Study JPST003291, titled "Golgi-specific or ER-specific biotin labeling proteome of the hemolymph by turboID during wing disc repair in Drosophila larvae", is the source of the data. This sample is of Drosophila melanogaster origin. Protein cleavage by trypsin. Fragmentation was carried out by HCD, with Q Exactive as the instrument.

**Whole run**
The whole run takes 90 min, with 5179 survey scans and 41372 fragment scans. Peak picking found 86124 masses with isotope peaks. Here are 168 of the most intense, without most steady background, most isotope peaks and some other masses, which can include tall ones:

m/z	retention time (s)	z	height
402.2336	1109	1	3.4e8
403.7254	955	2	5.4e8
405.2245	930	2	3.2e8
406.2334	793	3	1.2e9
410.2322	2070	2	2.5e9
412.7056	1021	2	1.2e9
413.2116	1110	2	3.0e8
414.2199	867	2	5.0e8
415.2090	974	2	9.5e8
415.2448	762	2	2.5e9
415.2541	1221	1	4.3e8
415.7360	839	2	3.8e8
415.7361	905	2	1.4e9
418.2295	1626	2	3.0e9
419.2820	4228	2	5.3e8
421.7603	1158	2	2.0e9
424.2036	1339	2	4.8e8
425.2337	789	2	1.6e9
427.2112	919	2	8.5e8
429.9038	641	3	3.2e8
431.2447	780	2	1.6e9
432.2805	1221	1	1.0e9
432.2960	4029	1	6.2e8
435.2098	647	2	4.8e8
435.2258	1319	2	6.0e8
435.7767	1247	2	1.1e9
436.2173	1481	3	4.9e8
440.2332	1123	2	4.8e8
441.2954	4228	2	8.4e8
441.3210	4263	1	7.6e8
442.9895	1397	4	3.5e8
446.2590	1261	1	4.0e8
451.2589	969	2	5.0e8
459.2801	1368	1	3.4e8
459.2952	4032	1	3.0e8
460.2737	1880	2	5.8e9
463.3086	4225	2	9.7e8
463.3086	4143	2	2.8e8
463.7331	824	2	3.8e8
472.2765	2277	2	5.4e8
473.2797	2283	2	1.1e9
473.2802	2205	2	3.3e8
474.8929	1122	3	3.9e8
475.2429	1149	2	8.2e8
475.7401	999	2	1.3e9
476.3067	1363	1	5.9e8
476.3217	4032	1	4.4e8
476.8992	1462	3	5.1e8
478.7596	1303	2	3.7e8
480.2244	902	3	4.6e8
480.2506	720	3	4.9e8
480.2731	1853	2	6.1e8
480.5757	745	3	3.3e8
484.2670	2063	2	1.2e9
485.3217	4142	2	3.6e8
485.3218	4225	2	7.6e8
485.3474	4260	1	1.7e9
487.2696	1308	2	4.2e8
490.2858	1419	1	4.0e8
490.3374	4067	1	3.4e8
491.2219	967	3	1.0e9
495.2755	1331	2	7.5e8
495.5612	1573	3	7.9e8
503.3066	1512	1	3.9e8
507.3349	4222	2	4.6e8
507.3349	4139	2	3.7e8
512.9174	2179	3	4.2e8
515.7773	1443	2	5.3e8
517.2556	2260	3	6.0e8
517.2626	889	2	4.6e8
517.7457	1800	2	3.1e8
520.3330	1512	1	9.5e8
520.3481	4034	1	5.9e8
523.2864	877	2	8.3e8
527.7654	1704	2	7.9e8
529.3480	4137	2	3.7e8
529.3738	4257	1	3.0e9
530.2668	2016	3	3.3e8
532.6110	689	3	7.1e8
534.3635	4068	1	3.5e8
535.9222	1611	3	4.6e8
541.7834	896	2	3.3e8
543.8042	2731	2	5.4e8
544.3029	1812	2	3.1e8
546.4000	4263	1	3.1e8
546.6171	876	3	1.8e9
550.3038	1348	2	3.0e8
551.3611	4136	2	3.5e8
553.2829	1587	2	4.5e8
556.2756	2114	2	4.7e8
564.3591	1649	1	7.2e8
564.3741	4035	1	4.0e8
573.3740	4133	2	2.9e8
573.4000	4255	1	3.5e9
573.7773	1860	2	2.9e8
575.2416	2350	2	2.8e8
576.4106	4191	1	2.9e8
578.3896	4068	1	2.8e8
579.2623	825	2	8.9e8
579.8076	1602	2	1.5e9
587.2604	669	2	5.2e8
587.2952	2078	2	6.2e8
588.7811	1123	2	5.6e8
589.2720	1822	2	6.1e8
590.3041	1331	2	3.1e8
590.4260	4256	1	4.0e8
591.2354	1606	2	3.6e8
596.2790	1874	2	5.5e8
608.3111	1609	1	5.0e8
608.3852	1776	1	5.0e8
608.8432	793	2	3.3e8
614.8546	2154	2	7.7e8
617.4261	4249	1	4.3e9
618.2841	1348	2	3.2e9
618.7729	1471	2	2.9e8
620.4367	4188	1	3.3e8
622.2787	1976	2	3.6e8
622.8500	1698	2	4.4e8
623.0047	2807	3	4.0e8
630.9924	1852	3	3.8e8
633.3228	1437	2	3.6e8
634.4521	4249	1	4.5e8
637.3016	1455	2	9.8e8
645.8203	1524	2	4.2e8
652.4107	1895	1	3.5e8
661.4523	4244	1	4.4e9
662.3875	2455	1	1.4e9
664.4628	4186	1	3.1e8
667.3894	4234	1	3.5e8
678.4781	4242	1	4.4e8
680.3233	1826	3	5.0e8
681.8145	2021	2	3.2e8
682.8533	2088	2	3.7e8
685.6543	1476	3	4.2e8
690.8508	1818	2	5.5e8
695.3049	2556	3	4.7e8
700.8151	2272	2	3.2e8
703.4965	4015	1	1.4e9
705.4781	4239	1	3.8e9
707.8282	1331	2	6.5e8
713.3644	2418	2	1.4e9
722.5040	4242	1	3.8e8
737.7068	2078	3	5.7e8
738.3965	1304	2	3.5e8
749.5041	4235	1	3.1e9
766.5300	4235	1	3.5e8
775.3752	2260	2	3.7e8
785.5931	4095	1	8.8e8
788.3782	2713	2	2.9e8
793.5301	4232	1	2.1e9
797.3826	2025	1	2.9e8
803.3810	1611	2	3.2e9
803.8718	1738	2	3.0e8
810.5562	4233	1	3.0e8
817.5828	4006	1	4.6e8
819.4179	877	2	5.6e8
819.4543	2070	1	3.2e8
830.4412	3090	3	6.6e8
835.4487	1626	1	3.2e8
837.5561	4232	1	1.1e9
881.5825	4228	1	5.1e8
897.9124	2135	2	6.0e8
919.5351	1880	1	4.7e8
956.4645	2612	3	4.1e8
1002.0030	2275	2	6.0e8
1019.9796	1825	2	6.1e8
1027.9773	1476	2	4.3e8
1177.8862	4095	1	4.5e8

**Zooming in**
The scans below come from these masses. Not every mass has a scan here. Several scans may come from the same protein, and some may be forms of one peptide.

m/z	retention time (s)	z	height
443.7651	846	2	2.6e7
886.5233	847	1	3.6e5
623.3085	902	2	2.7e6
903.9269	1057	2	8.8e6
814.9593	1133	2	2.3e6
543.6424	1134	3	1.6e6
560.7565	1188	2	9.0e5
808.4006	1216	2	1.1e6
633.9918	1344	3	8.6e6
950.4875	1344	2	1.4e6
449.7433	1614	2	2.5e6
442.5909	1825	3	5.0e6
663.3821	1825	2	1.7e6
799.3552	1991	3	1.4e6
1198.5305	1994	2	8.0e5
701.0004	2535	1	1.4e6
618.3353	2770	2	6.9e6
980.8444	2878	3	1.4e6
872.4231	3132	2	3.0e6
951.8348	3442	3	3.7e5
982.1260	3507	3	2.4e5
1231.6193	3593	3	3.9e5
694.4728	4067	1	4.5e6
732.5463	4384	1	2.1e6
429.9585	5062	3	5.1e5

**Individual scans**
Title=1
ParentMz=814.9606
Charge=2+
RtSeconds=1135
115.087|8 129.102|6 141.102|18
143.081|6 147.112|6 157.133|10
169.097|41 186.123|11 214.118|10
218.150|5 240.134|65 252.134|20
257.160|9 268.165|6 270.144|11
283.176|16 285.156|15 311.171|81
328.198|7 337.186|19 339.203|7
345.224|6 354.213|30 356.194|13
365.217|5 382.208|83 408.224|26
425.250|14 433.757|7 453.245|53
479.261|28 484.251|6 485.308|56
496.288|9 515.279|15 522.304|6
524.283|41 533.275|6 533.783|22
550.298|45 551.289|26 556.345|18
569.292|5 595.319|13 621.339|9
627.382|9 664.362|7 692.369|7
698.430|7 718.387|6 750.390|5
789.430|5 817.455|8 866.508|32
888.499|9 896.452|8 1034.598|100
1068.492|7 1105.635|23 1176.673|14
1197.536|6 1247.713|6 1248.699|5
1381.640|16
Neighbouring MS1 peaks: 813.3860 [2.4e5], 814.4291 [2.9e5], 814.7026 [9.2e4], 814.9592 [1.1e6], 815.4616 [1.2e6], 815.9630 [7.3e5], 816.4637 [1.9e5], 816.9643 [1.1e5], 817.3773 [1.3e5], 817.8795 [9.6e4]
Ions assigned:
- y1 +K, 147.112
- y2 +A, 218.150
- y5 +PAV, 485.308
- y6 +A, 556.345
- y7 +A, 627.382
- y10 +PAA, 866.508
- y10²⁺, 433.757
- y12 +PA, 1034.598
- y13 +A, 1105.635
- y14 +A, 1176.673
- y15 +A, 1247.713
- b2 +AA, 143.081
- b3 +A, 214.118
- b4 +P, 311.171
- b5 +A, 382.208
- b6 +A, 453.245
- b7 +A, 524.283
- b8 +A, 595.319
- b9 +P, 692.369
- y1-H2O, 129.102
- a2, 115.087
- a3, 186.123
- a4, 283.176
- a5, 354.213
- a6, 425.250
- a7, 496.288
- AP-CO internal, 141.102
- AP internal, 169.097
- AAP internal, 240.134
- PAV internal, 268.165
- AAAA internal, 285.156
- APAP internal, 337.186
- APAV internal, 339.203
- PAPAA internal, 408.224
- PAAAAP internal, 479.261
ID: AAAPAAAAPAPAAAAPAVAK
Estimated confidence: 0.99

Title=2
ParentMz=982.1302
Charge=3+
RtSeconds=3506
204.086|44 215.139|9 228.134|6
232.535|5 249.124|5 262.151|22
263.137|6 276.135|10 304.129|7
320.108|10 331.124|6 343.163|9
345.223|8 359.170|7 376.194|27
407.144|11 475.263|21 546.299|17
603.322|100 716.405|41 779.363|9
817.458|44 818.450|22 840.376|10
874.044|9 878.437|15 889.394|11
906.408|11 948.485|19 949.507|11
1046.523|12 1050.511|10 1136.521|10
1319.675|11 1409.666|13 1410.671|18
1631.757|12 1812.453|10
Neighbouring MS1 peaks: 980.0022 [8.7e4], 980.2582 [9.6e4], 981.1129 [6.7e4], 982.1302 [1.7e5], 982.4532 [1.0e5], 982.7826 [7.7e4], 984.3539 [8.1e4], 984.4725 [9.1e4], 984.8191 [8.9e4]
Ions assigned: no ion series assigned
ID: not identified

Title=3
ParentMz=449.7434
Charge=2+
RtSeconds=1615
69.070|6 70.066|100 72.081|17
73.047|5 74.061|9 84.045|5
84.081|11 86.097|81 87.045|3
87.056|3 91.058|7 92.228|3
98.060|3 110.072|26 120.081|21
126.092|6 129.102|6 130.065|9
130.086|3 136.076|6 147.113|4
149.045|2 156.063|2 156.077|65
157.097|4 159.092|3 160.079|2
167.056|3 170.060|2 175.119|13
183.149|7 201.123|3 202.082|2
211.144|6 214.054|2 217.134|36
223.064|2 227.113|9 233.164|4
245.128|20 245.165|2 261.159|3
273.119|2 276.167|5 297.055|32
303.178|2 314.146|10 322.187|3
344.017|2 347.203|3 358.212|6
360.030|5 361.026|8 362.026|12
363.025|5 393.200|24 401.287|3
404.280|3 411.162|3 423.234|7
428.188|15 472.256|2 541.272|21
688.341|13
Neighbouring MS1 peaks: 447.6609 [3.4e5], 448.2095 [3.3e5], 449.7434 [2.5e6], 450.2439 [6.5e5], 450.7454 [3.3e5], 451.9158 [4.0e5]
Ions assigned:
- y1 +H, 156.077
- y2 +A, 227.113
- y3 +S, 314.146
- y4 +N, 428.188
- y5 +I, 541.272
- y6 +F, 688.341
- y7²⁺ +P, 393.200
- b2 +IP, 211.144
- b3 +F, 358.212
- y4-NH3, 411.162
- a2, 183.149
- NS internal, 202.082
- PF-CO internal, 217.134
- FI-CO internal, 233.164
- PF internal, 245.128
- FI internal, 261.159
- NSA internal, 273.119
- PFIN internal, 472.256
- imm(P), 70.066
- imm(L/I), 86.097
- imm(N), 87.056
- imm(H), 110.072
- imm(F), 120.081
ID: IPFINSAH
Estimated confidence: 0.99

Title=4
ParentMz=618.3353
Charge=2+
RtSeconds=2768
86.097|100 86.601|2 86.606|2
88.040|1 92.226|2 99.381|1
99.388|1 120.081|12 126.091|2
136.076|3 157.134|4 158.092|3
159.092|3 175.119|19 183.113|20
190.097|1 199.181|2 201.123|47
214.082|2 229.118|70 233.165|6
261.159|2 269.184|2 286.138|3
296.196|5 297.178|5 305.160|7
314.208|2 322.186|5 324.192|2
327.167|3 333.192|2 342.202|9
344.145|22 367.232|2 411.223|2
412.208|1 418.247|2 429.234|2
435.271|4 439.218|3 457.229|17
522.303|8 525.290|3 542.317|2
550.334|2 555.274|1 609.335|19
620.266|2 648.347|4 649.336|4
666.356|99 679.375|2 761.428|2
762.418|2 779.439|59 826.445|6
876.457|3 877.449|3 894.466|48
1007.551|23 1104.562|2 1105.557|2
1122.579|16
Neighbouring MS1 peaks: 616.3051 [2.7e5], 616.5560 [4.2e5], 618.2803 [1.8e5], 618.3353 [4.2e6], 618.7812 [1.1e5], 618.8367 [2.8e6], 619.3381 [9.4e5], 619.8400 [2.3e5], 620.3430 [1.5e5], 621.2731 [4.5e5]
Ions assigned:
- y1 +R, 175.119
- y2 +F, 322.186
- y3 +L, 435.271
- y4 +S, 522.303
- y5 +S, 609.335
- y6 +G, 666.356
- y7 +L, 779.439
- y8 +D, 894.466
- y9 +L, 1007.551
- y10 +D, 1122.579
- b2 +LD, 229.118
- b3 +L, 342.202
- b4 +D, 457.229
- y1-NH3, 158.092
- y2-NH3, 305.160
- y3-NH3, 418.247
- y6-H2O, 648.347
- y6-NH3, 649.336
- y7-H2O, 761.428
- y7-NH3, 762.418
- y8-H2O, 876.457
- y8-NH3, 877.449
- y10-H2O, 1104.562
- y10-NH3, 1105.557
- b3-H2O, 324.192
- b4-H2O, 439.218
- a2, 201.123
- a3, 314.208
- a4, 429.234
- LF-CO internal, 233.165
- LF internal, 261.159
- DLG internal, 286.138
- DLD internal, 344.145
- imm(L/I), 86.097
- imm(D), 88.040
- imm(F), 120.081
ID: LDLDLGSSLFR
Estimated confidence: 0.99

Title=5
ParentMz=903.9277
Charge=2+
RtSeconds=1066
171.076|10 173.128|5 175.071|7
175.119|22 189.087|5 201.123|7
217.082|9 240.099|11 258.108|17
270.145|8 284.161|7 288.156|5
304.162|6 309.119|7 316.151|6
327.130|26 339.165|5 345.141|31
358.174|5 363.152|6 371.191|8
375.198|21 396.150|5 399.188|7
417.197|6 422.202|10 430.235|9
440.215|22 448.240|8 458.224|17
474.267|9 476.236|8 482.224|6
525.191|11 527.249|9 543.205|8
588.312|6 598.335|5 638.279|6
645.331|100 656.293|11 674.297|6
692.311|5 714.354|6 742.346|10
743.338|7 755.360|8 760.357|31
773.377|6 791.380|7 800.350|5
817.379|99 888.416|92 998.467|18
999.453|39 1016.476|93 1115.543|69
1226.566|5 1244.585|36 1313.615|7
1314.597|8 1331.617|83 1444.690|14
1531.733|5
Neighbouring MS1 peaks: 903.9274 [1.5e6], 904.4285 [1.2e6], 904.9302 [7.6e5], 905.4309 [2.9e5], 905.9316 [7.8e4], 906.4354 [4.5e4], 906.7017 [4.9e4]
Ions assigned: no ion series assigned
ID: no confident match
A peptide near this m/z would explain some peaks: SSTSLSEVQAGNGNVAER (2+, m/z 903.43): b2 175.071, y1 175.119, y2 304.162, b4 363.152, y3 375.198, y4 474.267, b5 476.236, y5 588.312, y6 645.331, b7 692.311, b8 791.380

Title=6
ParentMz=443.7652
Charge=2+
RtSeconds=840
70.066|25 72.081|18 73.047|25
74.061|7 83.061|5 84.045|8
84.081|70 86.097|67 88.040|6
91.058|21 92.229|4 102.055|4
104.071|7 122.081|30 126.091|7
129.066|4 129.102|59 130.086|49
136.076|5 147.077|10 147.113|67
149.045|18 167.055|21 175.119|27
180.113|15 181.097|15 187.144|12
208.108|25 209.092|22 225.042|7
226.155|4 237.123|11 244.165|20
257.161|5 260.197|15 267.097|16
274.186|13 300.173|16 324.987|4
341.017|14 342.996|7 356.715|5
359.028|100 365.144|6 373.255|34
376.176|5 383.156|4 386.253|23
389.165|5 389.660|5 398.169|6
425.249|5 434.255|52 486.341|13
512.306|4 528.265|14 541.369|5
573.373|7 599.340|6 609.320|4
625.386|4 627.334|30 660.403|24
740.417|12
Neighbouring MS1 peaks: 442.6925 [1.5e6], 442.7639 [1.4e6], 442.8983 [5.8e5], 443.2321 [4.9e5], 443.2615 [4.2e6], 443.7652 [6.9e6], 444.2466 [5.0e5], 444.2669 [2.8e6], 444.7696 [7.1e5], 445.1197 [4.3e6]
Ions assigned:
- y1 +R, 175.119
- y2 +V, 274.186
- y3 +V, 373.255
- y4 +I, 486.341
- y5 +S, 573.373
- y6 +S, 660.403
- y2-NH3, 257.161
- b2-H2O, 208.108
- b2-NH3, 209.092
- b4-NH3, 383.156
- parent-H2O²⁺, 434.255
- imm(P), 70.066
- imm(V), 72.081
- imm(Q-NH3), 84.045
- imm(L/I), 86.097
ID: QPSSIVVR as its M+1 isotope
Estimated confidence: 0.90

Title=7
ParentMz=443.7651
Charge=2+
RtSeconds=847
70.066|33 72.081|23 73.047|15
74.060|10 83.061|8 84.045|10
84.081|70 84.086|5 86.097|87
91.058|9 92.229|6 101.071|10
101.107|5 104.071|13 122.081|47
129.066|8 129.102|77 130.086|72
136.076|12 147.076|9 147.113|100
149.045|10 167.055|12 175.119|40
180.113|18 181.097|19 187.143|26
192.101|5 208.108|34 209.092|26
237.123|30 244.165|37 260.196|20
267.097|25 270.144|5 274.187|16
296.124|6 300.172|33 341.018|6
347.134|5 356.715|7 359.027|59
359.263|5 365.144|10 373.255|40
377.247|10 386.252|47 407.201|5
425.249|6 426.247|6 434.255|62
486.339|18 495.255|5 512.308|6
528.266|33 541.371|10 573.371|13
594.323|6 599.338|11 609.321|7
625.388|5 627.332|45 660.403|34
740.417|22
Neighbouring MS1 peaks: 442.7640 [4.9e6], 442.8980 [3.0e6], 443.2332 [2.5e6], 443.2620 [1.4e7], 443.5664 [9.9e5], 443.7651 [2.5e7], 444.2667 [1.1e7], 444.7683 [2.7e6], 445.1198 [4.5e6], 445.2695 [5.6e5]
Ions assigned:
- y1 +R, 175.119
- y2 +V, 274.187
- y3 +V, 373.255
- y4 +I, 486.339
- y5 +S, 573.371
- y6 +S, 660.403
- b2-H2O, 208.108
- b2-NH3, 209.092
- b3-NH3, 296.124
- b5-H2O, 495.255
- b6-H2O, 594.323
- a1, 101.071
- parent-H2O²⁺, 434.255
- imm(P), 70.066
- imm(V), 72.081
- imm(Q-NH3), 84.045
- imm(L/I), 86.097
ID: QPSSIVVR as its M+1 isotope
Estimated confidence: 0.90

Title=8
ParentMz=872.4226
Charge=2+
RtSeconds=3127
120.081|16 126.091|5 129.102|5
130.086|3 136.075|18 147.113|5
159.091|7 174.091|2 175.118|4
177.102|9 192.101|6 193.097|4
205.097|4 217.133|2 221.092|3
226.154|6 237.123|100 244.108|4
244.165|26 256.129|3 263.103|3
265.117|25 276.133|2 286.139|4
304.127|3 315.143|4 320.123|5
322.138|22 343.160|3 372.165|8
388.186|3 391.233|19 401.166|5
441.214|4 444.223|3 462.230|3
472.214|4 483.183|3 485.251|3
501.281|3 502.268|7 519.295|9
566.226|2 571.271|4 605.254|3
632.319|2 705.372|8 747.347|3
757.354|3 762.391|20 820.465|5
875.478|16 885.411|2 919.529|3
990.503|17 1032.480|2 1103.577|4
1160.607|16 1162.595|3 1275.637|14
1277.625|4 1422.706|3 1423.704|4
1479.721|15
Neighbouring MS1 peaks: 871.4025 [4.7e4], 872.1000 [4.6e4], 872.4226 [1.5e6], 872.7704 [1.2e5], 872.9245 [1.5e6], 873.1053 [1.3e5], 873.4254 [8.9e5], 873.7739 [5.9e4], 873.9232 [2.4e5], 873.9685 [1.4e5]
Ions assigned:
- y1 +K, 147.113
- y2 +P, 244.165
- y3 +F, 391.233
- y4 +Q, 519.295
- y5 +W, 705.372
- y7 +VA, 875.478
- y8 +D, 990.503
- y9 +L, 1103.577
- y10 +G, 1160.607
- y11 +D, 1275.637
- y12 +F, 1422.706
- y13 +G, 1479.721
- b2 +TY, 265.117
- b3 +G, 322.138
- y1-H2O, 129.102
- y1-NH3, 130.086
- y2-H2O, 226.154
- y4-H2O, 501.281
- y4-NH3, 502.268
- b3-H2O, 304.127
- b5-H2O, 566.226
- a2, 237.123
- GF-CO internal, 177.102
- YG-CO internal, 193.097
- GF internal, 205.097
- YG internal, 221.092
- FD internal, 263.103
- QF internal, 276.133
- DGL internal, 286.139
- WQ internal, 315.143
- GFD internal, 320.123
- DGLD internal, 401.166
- DVAW internal, 472.214
- YGFD internal, 483.183
- VAWQ internal, 485.251
- imm(F), 120.081
- imm(Y), 136.075
- imm(W), 159.091
- y12 M+1, 1423.704
ID: TYGFDGLDVAWQFPK
Estimated confidence: 0.65
Competing matches: TYGFDGLDLGWQFPK, probability 0.20
Another sequence also explains some of the peaks.

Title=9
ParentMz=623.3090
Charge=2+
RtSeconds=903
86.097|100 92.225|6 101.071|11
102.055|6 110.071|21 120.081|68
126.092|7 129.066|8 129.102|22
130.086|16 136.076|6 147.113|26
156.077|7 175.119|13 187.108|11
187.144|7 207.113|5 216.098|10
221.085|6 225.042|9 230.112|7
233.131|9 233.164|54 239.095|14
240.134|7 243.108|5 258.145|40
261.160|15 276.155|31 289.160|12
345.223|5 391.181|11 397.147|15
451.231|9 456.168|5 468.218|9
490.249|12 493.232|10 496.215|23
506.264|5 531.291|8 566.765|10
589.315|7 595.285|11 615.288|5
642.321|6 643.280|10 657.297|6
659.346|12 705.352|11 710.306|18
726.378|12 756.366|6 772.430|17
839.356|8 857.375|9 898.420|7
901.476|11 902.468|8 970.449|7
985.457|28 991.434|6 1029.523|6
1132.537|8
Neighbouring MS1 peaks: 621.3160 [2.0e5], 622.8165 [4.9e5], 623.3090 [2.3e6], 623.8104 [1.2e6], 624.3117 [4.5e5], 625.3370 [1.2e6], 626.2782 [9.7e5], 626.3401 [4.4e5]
Ions assigned:
- y1 +K, 147.113
- y2 +E, 276.155
- y3 +D, 391.181
- y4 +V, 490.249
- y5 +V, 589.315
- y6 +H, 726.378
- y8 +GD, 898.420
- y9 +S, 985.457
- y9²⁺, 493.232
- y10²⁺ +F, 566.765
- b2 +IF, 261.160
- b6, 657.297
- b7 +V, 756.366
- y1-H2O, 129.102
- y1-NH3, 130.086
- y2-H2O, 258.145
- a2, 233.164
- SGDH internal, 397.147
- DHVV internal, 451.231
- imm(L/I), 86.097
- imm(E), 102.055
- imm(H), 110.071
- imm(F), 120.081
ID: IFSGDHVVDEK
Estimated confidence: 0.99

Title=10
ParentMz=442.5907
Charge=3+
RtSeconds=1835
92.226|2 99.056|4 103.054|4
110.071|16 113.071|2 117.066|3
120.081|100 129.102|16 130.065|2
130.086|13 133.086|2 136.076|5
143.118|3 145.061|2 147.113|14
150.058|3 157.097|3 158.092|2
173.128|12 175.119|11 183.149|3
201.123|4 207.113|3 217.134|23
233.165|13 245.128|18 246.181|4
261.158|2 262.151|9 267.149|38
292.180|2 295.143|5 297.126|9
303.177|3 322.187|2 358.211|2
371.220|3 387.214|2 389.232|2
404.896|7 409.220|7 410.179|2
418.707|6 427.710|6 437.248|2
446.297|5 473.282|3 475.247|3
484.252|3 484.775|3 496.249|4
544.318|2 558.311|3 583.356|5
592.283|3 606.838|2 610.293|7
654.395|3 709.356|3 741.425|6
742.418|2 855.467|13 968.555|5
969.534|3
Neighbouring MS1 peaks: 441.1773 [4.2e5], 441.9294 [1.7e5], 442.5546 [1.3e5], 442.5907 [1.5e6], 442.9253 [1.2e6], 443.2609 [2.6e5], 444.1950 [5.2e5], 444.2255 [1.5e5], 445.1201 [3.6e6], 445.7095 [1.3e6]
Against scan 3, this peptide measures about 427.28 Da heavier. The peaks in common include scan 3's b3. Shifted by that mass: that scan's y1 to 583.356 (y5 here), y2 to 654.395 (y6 here), y3 to 741.425 (y7 here), y4 to 855.467 (y8 here), y5 to 968.555 (y9 here).
Ions assigned:
- y1 +K, 147.113
- y2 +V, 246.181
- y4 +SL, 446.297
- y5 +H, 583.356
- y5²⁺, 292.180
- y6 +A, 654.395
- y7 +S, 741.425
- y7²⁺, 371.220
- y8 +N, 855.467
- y9 +I, 968.555
- y9²⁺, 484.775
- y10²⁺ +F, 558.311
- y11²⁺ +P, 606.838
- y11³⁺, 404.896
- b3 +IPF, 358.211
- b9²⁺, 484.252
- y1-H2O, 129.102
- y1-NH3, 130.086
- b9-H2O²⁺, 475.247
- a2, 183.149
- SL-CO internal, 173.128
- SL internal, 201.123
- PF-CO internal, 217.134
- FI-CO internal, 233.165
- PF internal, 245.128
- FI internal, 261.158
- AHSL internal, 409.220
- NSAH internal, 410.179
- HSLV internal, 437.248
- imm(H), 110.071
- imm(F), 120.081
ID: IPFINSAHSLVK
Estimated confidence: 0.99

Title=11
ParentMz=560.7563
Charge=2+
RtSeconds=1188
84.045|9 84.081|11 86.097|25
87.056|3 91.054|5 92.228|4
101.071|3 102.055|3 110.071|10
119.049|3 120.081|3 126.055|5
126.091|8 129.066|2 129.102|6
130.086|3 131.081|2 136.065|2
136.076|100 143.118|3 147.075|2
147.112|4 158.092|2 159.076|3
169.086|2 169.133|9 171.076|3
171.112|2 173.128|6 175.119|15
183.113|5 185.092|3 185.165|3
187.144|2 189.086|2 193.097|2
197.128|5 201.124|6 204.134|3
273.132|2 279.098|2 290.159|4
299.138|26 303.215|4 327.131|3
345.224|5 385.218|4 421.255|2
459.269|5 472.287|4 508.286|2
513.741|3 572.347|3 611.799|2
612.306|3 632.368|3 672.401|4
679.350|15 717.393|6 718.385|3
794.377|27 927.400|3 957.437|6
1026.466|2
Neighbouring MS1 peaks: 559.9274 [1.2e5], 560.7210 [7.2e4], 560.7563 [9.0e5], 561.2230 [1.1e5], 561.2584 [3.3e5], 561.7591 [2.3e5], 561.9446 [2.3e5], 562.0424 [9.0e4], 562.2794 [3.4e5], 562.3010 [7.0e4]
Ions assigned:
- y1 +R, 175.119
- y3 +FV, 421.255
- y4 +S, 508.286
- y6 +GN, 679.350
- y7 +D, 794.377
- y8 +Y, 957.437
- b2 +YY, 327.131
- y1-NH3, 158.092
- a2, 299.138
- YD internal, 279.098
- imm(N), 87.056
- imm(F), 120.081
- imm(Y), 136.076
ID: YYDGNSFVR
Estimated confidence: 0.99

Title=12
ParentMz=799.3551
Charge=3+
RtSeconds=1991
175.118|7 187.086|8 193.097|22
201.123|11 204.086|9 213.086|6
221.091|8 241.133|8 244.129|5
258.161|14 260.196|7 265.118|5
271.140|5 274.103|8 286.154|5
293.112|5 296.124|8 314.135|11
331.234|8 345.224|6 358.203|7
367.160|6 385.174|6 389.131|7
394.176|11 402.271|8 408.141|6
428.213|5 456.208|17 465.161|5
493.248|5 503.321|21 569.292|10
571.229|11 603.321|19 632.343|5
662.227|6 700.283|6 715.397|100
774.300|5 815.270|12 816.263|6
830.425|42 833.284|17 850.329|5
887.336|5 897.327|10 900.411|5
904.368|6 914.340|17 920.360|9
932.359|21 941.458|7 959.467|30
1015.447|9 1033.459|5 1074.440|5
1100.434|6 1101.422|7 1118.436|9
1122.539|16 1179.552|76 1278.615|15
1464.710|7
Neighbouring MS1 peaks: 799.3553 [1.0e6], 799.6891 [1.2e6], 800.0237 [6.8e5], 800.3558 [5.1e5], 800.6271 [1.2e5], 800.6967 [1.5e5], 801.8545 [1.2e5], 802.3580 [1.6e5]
Ions assigned:
- y2 +IK, 260.196
- y3 +A, 331.234
- y4 +A, 402.271
- y5 +T, 503.321
- y7 +PD, 715.397
- y7²⁺, 358.203
- y8 +D, 830.425
- y9 +E, 959.467
- y10 +Y, 1122.539
- y11 +G, 1179.552
- y12 +V, 1278.615
- y13 +W, 1464.710
- b3 +SAD, 274.103
- b4 +D, 389.131
- b7 +SGE, 662.227
- b9 +NG, 833.284
- b10 +V, 932.359
- b11 +W, 1118.436
- y9-H2O, 941.458
- b9-NH3, 816.263
- b10-H2O, 914.340
- b11-H2O, 1100.434
- a10, 904.368
- GY-CO internal, 193.097
- DP internal, 213.086
- GY internal, 221.091
- TAA internal, 244.129
- VW-CO internal, 258.161
- YE-CO internal, 265.118
- NGV internal, 271.140
- VW internal, 286.154
- YE internal, 293.112
- PDT-H2O internal, 296.124
- PDT internal, 314.135
- PDTA internal, 385.174
- YED internal, 408.141
- PDTAA internal, 456.208
- GYED internal, 465.161
- PDTAAI internal, 569.292
ID: SADDSGENGVWVGYEDPDTAAIK
Estimated confidence: 0.99

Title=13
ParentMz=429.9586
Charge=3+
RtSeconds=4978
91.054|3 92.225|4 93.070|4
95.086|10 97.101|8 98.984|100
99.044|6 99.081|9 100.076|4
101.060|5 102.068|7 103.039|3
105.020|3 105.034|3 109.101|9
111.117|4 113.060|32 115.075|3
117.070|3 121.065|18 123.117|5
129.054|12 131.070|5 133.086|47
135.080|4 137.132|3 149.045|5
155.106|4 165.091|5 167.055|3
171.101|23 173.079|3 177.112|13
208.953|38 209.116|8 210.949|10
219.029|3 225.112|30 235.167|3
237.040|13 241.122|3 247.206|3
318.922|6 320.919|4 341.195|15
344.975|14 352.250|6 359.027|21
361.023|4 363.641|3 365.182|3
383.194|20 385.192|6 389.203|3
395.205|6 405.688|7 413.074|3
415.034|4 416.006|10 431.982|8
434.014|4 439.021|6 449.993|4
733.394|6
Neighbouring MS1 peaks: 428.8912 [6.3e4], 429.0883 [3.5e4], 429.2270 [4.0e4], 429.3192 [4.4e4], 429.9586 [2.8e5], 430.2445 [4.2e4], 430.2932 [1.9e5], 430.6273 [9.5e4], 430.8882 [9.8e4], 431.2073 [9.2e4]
Ions assigned: no ion series assigned
ID: no confident match

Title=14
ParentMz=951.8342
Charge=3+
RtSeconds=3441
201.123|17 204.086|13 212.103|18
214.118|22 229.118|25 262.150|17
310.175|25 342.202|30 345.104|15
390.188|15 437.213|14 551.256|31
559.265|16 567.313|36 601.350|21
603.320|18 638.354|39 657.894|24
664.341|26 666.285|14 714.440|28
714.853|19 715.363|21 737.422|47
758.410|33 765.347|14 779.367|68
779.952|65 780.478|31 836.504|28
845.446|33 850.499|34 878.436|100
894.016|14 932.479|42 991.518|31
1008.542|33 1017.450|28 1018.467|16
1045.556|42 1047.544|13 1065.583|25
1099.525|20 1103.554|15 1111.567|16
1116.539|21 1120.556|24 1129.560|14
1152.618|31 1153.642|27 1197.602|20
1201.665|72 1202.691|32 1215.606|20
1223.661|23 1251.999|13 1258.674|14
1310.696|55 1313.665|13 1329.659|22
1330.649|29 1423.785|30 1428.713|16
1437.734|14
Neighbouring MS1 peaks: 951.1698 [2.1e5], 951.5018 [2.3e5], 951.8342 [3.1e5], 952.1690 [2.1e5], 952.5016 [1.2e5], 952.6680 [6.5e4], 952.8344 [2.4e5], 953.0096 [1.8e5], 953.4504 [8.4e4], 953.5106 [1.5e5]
Ions assigned:
- y2 +YK, 310.175
- y5 +GSL, 567.313
- y6 +A, 638.354
- y7 +V, 737.422
- y8 +L, 850.499
- y10 +SQ, 1065.583
- y11 +S, 1152.618
- y12 +A, 1223.661
- y13 +S, 1310.696
- y14 +I, 1423.785
- b10, 1017.450
- b11 +V, 1116.539
- b12 +V, 1215.606
- b13 +N, 1329.659
- b14 +V, 1428.713
- y12-H2O²⁺, 603.320
- b11-NH3, 1099.525
- b12-H2O, 1197.602
ID: LATGDGPNYQVVNVISASSQLVAGSLYK as its M+2 isotope
Estimated confidence: 0.99

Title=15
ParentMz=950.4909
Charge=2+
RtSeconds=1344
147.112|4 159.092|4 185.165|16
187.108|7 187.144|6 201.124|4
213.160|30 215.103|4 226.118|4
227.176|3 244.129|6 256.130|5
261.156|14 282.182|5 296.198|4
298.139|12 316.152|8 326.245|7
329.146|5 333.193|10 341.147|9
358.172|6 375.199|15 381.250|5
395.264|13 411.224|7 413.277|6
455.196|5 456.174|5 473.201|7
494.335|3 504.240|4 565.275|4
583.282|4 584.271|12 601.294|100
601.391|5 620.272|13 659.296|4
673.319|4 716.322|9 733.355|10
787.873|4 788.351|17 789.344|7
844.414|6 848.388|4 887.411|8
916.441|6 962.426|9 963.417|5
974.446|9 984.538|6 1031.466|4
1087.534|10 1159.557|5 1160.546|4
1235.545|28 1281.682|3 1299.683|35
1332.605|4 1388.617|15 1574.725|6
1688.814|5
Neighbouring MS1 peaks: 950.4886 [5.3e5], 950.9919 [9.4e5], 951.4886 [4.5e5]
Ions assigned:
- y1 +K, 147.112
- y2 +N, 261.156
- y3 +N, 375.199
- y4 +E, 504.240
- y5 +P, 601.294
- y6 +D, 716.322
- y8 +TV, 916.441
- y9 +D, 1031.466
- y10 +K, 1159.557
- y13 +GGD, 1388.617
- y15 +SV, 1574.725
- y15²⁺, 787.873
- y16²⁺ +L, 844.414
- b2 +VL, 213.160
- b3 +L, 326.245
- b4 +S, 413.277
- b10, 984.538
- b13 +TVD, 1299.683
- y2-NH3, 244.129
- y3-NH3, 358.172
- y5-H2O, 583.282
- y5-NH3, 584.271
- b4-H2O, 395.264
- b5-H2O, 494.335
- b13-H2O, 1281.682
- a2, 185.165
- SV internal, 187.108
- LS internal, 201.124
- VD internal, 215.103
- LL internal, 227.176
- DTV-H2O internal, 298.139
- DTV internal, 316.152
- VGGD internal, 329.146
- PEN internal, 341.147
- DPEN internal, 456.174
ID: VLLSVGGDKDTVDPENNK
Estimated confidence: 0.99

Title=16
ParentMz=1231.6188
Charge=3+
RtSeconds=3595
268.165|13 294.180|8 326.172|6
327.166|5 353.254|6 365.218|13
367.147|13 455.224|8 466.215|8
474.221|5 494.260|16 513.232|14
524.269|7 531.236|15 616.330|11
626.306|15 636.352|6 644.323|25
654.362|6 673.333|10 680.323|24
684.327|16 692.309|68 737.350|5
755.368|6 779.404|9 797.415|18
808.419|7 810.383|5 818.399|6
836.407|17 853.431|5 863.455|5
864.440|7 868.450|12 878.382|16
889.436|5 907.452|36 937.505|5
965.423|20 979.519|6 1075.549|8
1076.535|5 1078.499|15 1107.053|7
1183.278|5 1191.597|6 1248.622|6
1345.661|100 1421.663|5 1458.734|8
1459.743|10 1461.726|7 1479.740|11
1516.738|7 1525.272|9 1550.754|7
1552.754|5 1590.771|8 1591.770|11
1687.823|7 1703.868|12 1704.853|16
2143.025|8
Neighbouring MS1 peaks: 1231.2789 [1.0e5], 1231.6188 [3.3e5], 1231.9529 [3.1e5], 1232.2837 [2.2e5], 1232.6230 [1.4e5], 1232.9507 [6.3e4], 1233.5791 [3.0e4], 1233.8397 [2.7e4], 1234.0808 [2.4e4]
Ions assigned:
- y3 +C[+45.9877]AK, 367.147
- y4 +V, 466.215
- y6 +PE, 692.309
- y7 +W, 878.382
- y8 +S, 965.423
- y9 +L, 1078.499
- y10 +L, 1191.597
- y11 +G, 1248.622
- y12 +P, 1345.661
- y12²⁺, 673.333
- y13 +I, 1458.734
- y15 +TQ, 1687.823
- y21²⁺, 1107.053
- b5, 474.221
- b6 +G, 531.236
- b7 +L, 644.323
- b10 +PPV, 937.505
- b16, 1479.740
- b17 +A, 1550.754
- b6-H2O, 513.232
- b7-H2O, 626.306
- b16-H2O, 1461.726
- a7, 616.330
- GLP internal, 268.165
- PPV internal, 294.180
- PEV internal, 326.172
- PAGT internal, 327.166
- GLPP internal, 365.218
- PAGTQ internal, 455.224
- PPVAE internal, 494.260
- PGLLSW internal, 654.362
- y13 M+1, 1459.743
ID: DSGLTGLPPVAEADGVAPAGTQTQIPGLLSWPEVC[+45.9877]AK as its M+1 isotope
Estimated confidence: 0.90

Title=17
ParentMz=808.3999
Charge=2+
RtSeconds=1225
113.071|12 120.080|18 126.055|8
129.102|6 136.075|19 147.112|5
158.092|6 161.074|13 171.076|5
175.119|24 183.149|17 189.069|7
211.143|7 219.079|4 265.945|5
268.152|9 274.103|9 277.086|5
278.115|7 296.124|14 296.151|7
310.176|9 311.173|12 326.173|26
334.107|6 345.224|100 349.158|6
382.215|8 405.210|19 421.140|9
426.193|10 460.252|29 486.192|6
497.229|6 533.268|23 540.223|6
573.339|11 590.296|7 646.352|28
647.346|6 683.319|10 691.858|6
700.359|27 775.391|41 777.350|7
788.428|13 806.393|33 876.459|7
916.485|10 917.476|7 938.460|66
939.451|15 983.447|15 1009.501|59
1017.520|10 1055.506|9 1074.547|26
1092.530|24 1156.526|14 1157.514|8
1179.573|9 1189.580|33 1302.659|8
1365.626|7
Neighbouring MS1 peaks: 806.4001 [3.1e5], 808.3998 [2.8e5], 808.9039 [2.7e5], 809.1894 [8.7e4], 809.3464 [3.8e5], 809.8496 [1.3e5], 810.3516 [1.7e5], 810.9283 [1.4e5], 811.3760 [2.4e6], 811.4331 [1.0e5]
Ions assigned: no ion series assigned
ID: none found

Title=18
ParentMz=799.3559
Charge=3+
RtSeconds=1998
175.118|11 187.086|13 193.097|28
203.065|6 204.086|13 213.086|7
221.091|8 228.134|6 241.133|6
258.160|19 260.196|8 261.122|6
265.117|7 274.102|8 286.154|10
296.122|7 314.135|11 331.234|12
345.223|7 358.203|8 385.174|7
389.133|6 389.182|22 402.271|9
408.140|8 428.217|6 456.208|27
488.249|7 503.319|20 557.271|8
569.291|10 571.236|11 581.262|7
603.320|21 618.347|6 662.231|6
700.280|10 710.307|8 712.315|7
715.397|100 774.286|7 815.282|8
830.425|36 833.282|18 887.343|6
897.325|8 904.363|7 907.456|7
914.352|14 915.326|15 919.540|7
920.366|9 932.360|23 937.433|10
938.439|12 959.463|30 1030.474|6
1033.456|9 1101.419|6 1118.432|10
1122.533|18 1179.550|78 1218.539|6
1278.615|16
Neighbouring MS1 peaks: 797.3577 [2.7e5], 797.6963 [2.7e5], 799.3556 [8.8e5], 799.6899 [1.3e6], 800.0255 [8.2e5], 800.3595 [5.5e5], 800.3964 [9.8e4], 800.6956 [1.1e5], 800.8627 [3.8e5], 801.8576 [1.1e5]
Same precursor as scan 12 and at about the same time. Shared peaks include that scan's y5, y7, y7²⁺, y8, y9, y10, y11 and y12.
Ions assigned:
- y2 +IK, 260.196
- y3 +A, 331.234
- y4 +A, 402.271
- y5 +T, 503.319
- y6 +D, 618.347
- y7 +P, 715.397
- y7²⁺, 358.203
- y8 +D, 830.425
- y9 +E, 959.463
- y10 +Y, 1122.533
- y11 +G, 1179.550
- y12 +V, 1278.615
- b3 +SAD, 274.102
- b4 +D, 389.133
- b7 +SGE, 662.231
- b9 +NG, 833.282
- b10 +V, 932.360
- b11 +W, 1118.432
- b9-H2O, 815.282
- b10-H2O, 914.352
- b10-NH3, 915.326
- b11-NH3, 1101.419
- a10, 904.363
- GY-CO internal, 193.097
- DS internal, 203.065
- DP internal, 213.086
- GY internal, 221.091
- VW-CO internal, 258.160
- VW internal, 286.154
- PDT-H2O internal, 296.122
- PDT internal, 314.135
- PDTA internal, 385.174
- YED internal, 408.140
- PDTAA internal, 456.208
- PDTAAI internal, 569.291
ID: SADDSGENGVWVGYEDPDTAAIK
Estimated confidence: 0.99

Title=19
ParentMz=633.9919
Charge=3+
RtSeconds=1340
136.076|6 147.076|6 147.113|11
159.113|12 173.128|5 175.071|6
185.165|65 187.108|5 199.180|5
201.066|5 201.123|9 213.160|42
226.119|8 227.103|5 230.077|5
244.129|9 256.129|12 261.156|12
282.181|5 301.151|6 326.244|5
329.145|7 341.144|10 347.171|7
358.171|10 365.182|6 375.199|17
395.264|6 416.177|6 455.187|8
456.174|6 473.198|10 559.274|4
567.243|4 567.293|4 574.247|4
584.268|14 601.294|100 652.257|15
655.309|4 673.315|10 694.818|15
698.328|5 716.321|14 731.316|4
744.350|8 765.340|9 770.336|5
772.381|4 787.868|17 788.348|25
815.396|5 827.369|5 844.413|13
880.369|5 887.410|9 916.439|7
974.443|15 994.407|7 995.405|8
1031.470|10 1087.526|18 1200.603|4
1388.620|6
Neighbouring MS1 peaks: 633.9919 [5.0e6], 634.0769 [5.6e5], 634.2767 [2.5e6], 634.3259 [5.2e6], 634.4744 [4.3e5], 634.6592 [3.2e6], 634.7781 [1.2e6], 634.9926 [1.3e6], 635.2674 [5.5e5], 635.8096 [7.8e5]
Same neutral mass as scan 15, at another charge and at about the same time. Shared peaks include that scan's y3, y5, y6, y8, y9, y13, y15²⁺ and y16²⁺.
Ions assigned:
- y1 +K, 147.113
- y2 +N, 261.156
- y3 +N, 375.199
- y5 +PE, 601.294
- y5²⁺, 301.151
- y6 +D, 716.321
- y7 +V, 815.396
- y8 +T, 916.439
- y9 +D, 1031.470
- y13, 1388.620
- y13²⁺, 694.818
- y14²⁺ +V, 744.350
- y15²⁺ +S, 787.868
- y16²⁺ +L, 844.413
- b2 +VL, 213.160
- b3 +L, 326.244
- y2-NH3, 244.129
- y3-NH3, 358.171
- y5-NH3, 584.268
- b4-H2O, 395.264
- a2, 185.165
- SV-CO internal, 159.113
- LS-CO internal, 173.128
- SV internal, 187.108
- LS internal, 201.123
- PE internal, 227.103
- GGD internal, 230.077
- VGGD internal, 329.145
- PEN internal, 341.144
- GDKD internal, 416.177
- PENN internal, 455.187
- DPEN internal, 456.174
ID: VLLSVGGDKDTVDPENNK
Estimated confidence: 0.99

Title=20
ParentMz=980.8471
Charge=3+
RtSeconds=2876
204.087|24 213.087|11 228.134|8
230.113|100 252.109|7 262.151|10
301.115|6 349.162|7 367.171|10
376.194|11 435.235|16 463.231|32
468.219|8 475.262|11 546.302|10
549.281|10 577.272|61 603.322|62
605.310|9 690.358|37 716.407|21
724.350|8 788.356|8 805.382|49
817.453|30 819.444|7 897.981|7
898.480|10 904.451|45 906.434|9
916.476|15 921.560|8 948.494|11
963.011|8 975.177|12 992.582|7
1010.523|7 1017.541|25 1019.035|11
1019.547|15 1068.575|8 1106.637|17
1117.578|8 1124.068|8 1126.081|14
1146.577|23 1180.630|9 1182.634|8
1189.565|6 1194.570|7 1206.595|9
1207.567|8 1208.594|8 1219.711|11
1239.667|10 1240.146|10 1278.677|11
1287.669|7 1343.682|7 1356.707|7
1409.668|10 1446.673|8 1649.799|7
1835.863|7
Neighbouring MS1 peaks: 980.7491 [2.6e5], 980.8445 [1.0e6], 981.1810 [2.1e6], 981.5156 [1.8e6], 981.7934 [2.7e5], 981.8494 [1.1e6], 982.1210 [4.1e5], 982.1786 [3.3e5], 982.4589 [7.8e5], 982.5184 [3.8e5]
Ions assigned: no ion series assigned
ID: none found

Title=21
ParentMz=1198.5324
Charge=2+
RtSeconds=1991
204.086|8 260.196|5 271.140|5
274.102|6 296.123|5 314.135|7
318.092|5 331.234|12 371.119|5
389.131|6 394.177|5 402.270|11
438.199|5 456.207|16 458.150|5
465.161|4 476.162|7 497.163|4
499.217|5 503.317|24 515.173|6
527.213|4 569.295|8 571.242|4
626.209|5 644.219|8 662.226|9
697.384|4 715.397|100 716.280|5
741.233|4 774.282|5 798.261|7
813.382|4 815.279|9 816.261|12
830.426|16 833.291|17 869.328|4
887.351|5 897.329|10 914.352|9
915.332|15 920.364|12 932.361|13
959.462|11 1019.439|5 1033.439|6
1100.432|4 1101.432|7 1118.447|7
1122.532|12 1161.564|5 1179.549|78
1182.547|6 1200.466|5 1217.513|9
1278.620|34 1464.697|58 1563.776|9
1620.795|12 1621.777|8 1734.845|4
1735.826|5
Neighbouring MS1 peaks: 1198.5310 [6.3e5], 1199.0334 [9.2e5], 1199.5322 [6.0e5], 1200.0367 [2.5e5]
The same neutral mass as scan 18, in a different charge state and at about the same time. Recurring here: that scan's y4, y5, y7, y8, y9, y10, y11 and y12.
Ions assigned:
- y2 +IK, 260.196
- y3 +A, 331.234
- y4 +A, 402.270
- y5 +T, 503.317
- y7 +PD, 715.397
- y8 +D, 830.426
- y9 +E, 959.462
- y10 +Y, 1122.532
- y11 +G, 1179.549
- y12 +V, 1278.620
- y13 +W, 1464.697
- y14 +V, 1563.776
- y15 +G, 1620.795
- y16 +N, 1734.845
- b3 +SAD, 274.102
- b4 +D, 389.131
- b5 +S, 476.162
- b7 +GE, 662.226
- b9 +NG, 833.291
- b10 +V, 932.361
- b11 +W, 1118.447
- b12 +V, 1217.513
- y7-H2O, 697.384
- b4-H2O, 371.119
- b5-H2O, 458.150
- b6-H2O, 515.173
- b7-H2O, 644.219
- b9-H2O, 815.279
- b9-NH3, 816.261
- b10-H2O, 914.352
- b10-NH3, 915.332
- b11-H2O, 1100.432
- b12-NH3, 1200.466
- NGV internal, 271.140
- PDT-H2O internal, 296.123
- PDT internal, 314.135
- DDS internal, 318.092
- PDTAA internal, 456.207
- GYED internal, 465.161
- PDTAAI internal, 569.295
ID: SADDSGENGVWVGYEDPDTAAIK
Estimated confidence: 0.99

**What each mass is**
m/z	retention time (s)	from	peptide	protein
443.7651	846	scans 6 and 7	QPSSIVVR as its M+1 isotope	-
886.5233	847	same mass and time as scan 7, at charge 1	QPSSIVVR as its M+1 isotope	-
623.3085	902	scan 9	IFSGDHVVDEK	Idgf4
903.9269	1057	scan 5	unlabelled	-
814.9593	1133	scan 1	AAAPAAAAPAPAAAAPAVAK	RpL22
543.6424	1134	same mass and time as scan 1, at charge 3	AAAPAAAAPAPAAAAPAVAK	RpL22
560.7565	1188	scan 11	YYDGNSFVR	Idgf4
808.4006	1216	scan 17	unlabelled	-
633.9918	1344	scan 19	VLLSVGGDKDTVDPENNK	Idgf4
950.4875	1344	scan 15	VLLSVGGDKDTVDPENNK	Idgf4
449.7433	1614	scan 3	IPFINSAH	Idgf4
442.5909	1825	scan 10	IPFINSAHSLVK	Idgf4
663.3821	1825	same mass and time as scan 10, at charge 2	IPFINSAHSLVK	Idgf4
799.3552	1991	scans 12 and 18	SADDSGENGVWVGYEDPDTAAIK	Idgf4
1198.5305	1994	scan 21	SADDSGENGVWVGYEDPDTAAIK	Idgf4
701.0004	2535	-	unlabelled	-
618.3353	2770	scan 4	LDLDLGSSLFR	Idgf4
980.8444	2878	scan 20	unlabelled	-
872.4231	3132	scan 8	TYGFDGLDVAWQFPK (uncertain)	Idgf6, if the peptide is right
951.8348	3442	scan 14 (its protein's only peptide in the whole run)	LATGDGPNYQVVNVISASSQLVAGSLYK as its M+2 isotope	GEO08217p1 (Q8SZN1) (rests on one peptide)
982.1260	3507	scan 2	unlabelled	-
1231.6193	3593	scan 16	DSGLTGLPPVAEADGVAPAGTQTQIPGLLSWPEVC[+45.9877]AK as its M+1 isotope	Idgf4
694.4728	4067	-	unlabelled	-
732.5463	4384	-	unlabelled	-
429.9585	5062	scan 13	unlabelled	-

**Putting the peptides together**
- Scans 3, 4, 9, 10, 11, 12, 15, 16, 18, 19 and 21: 8 peptides of Chitinase-like protein Idgf4 (Idgf4, Q9W303). These scans cover residues 30-38, 80-90, 104-121, 133-144, 179-189, 309-345 and 378-400 of its 442 residues.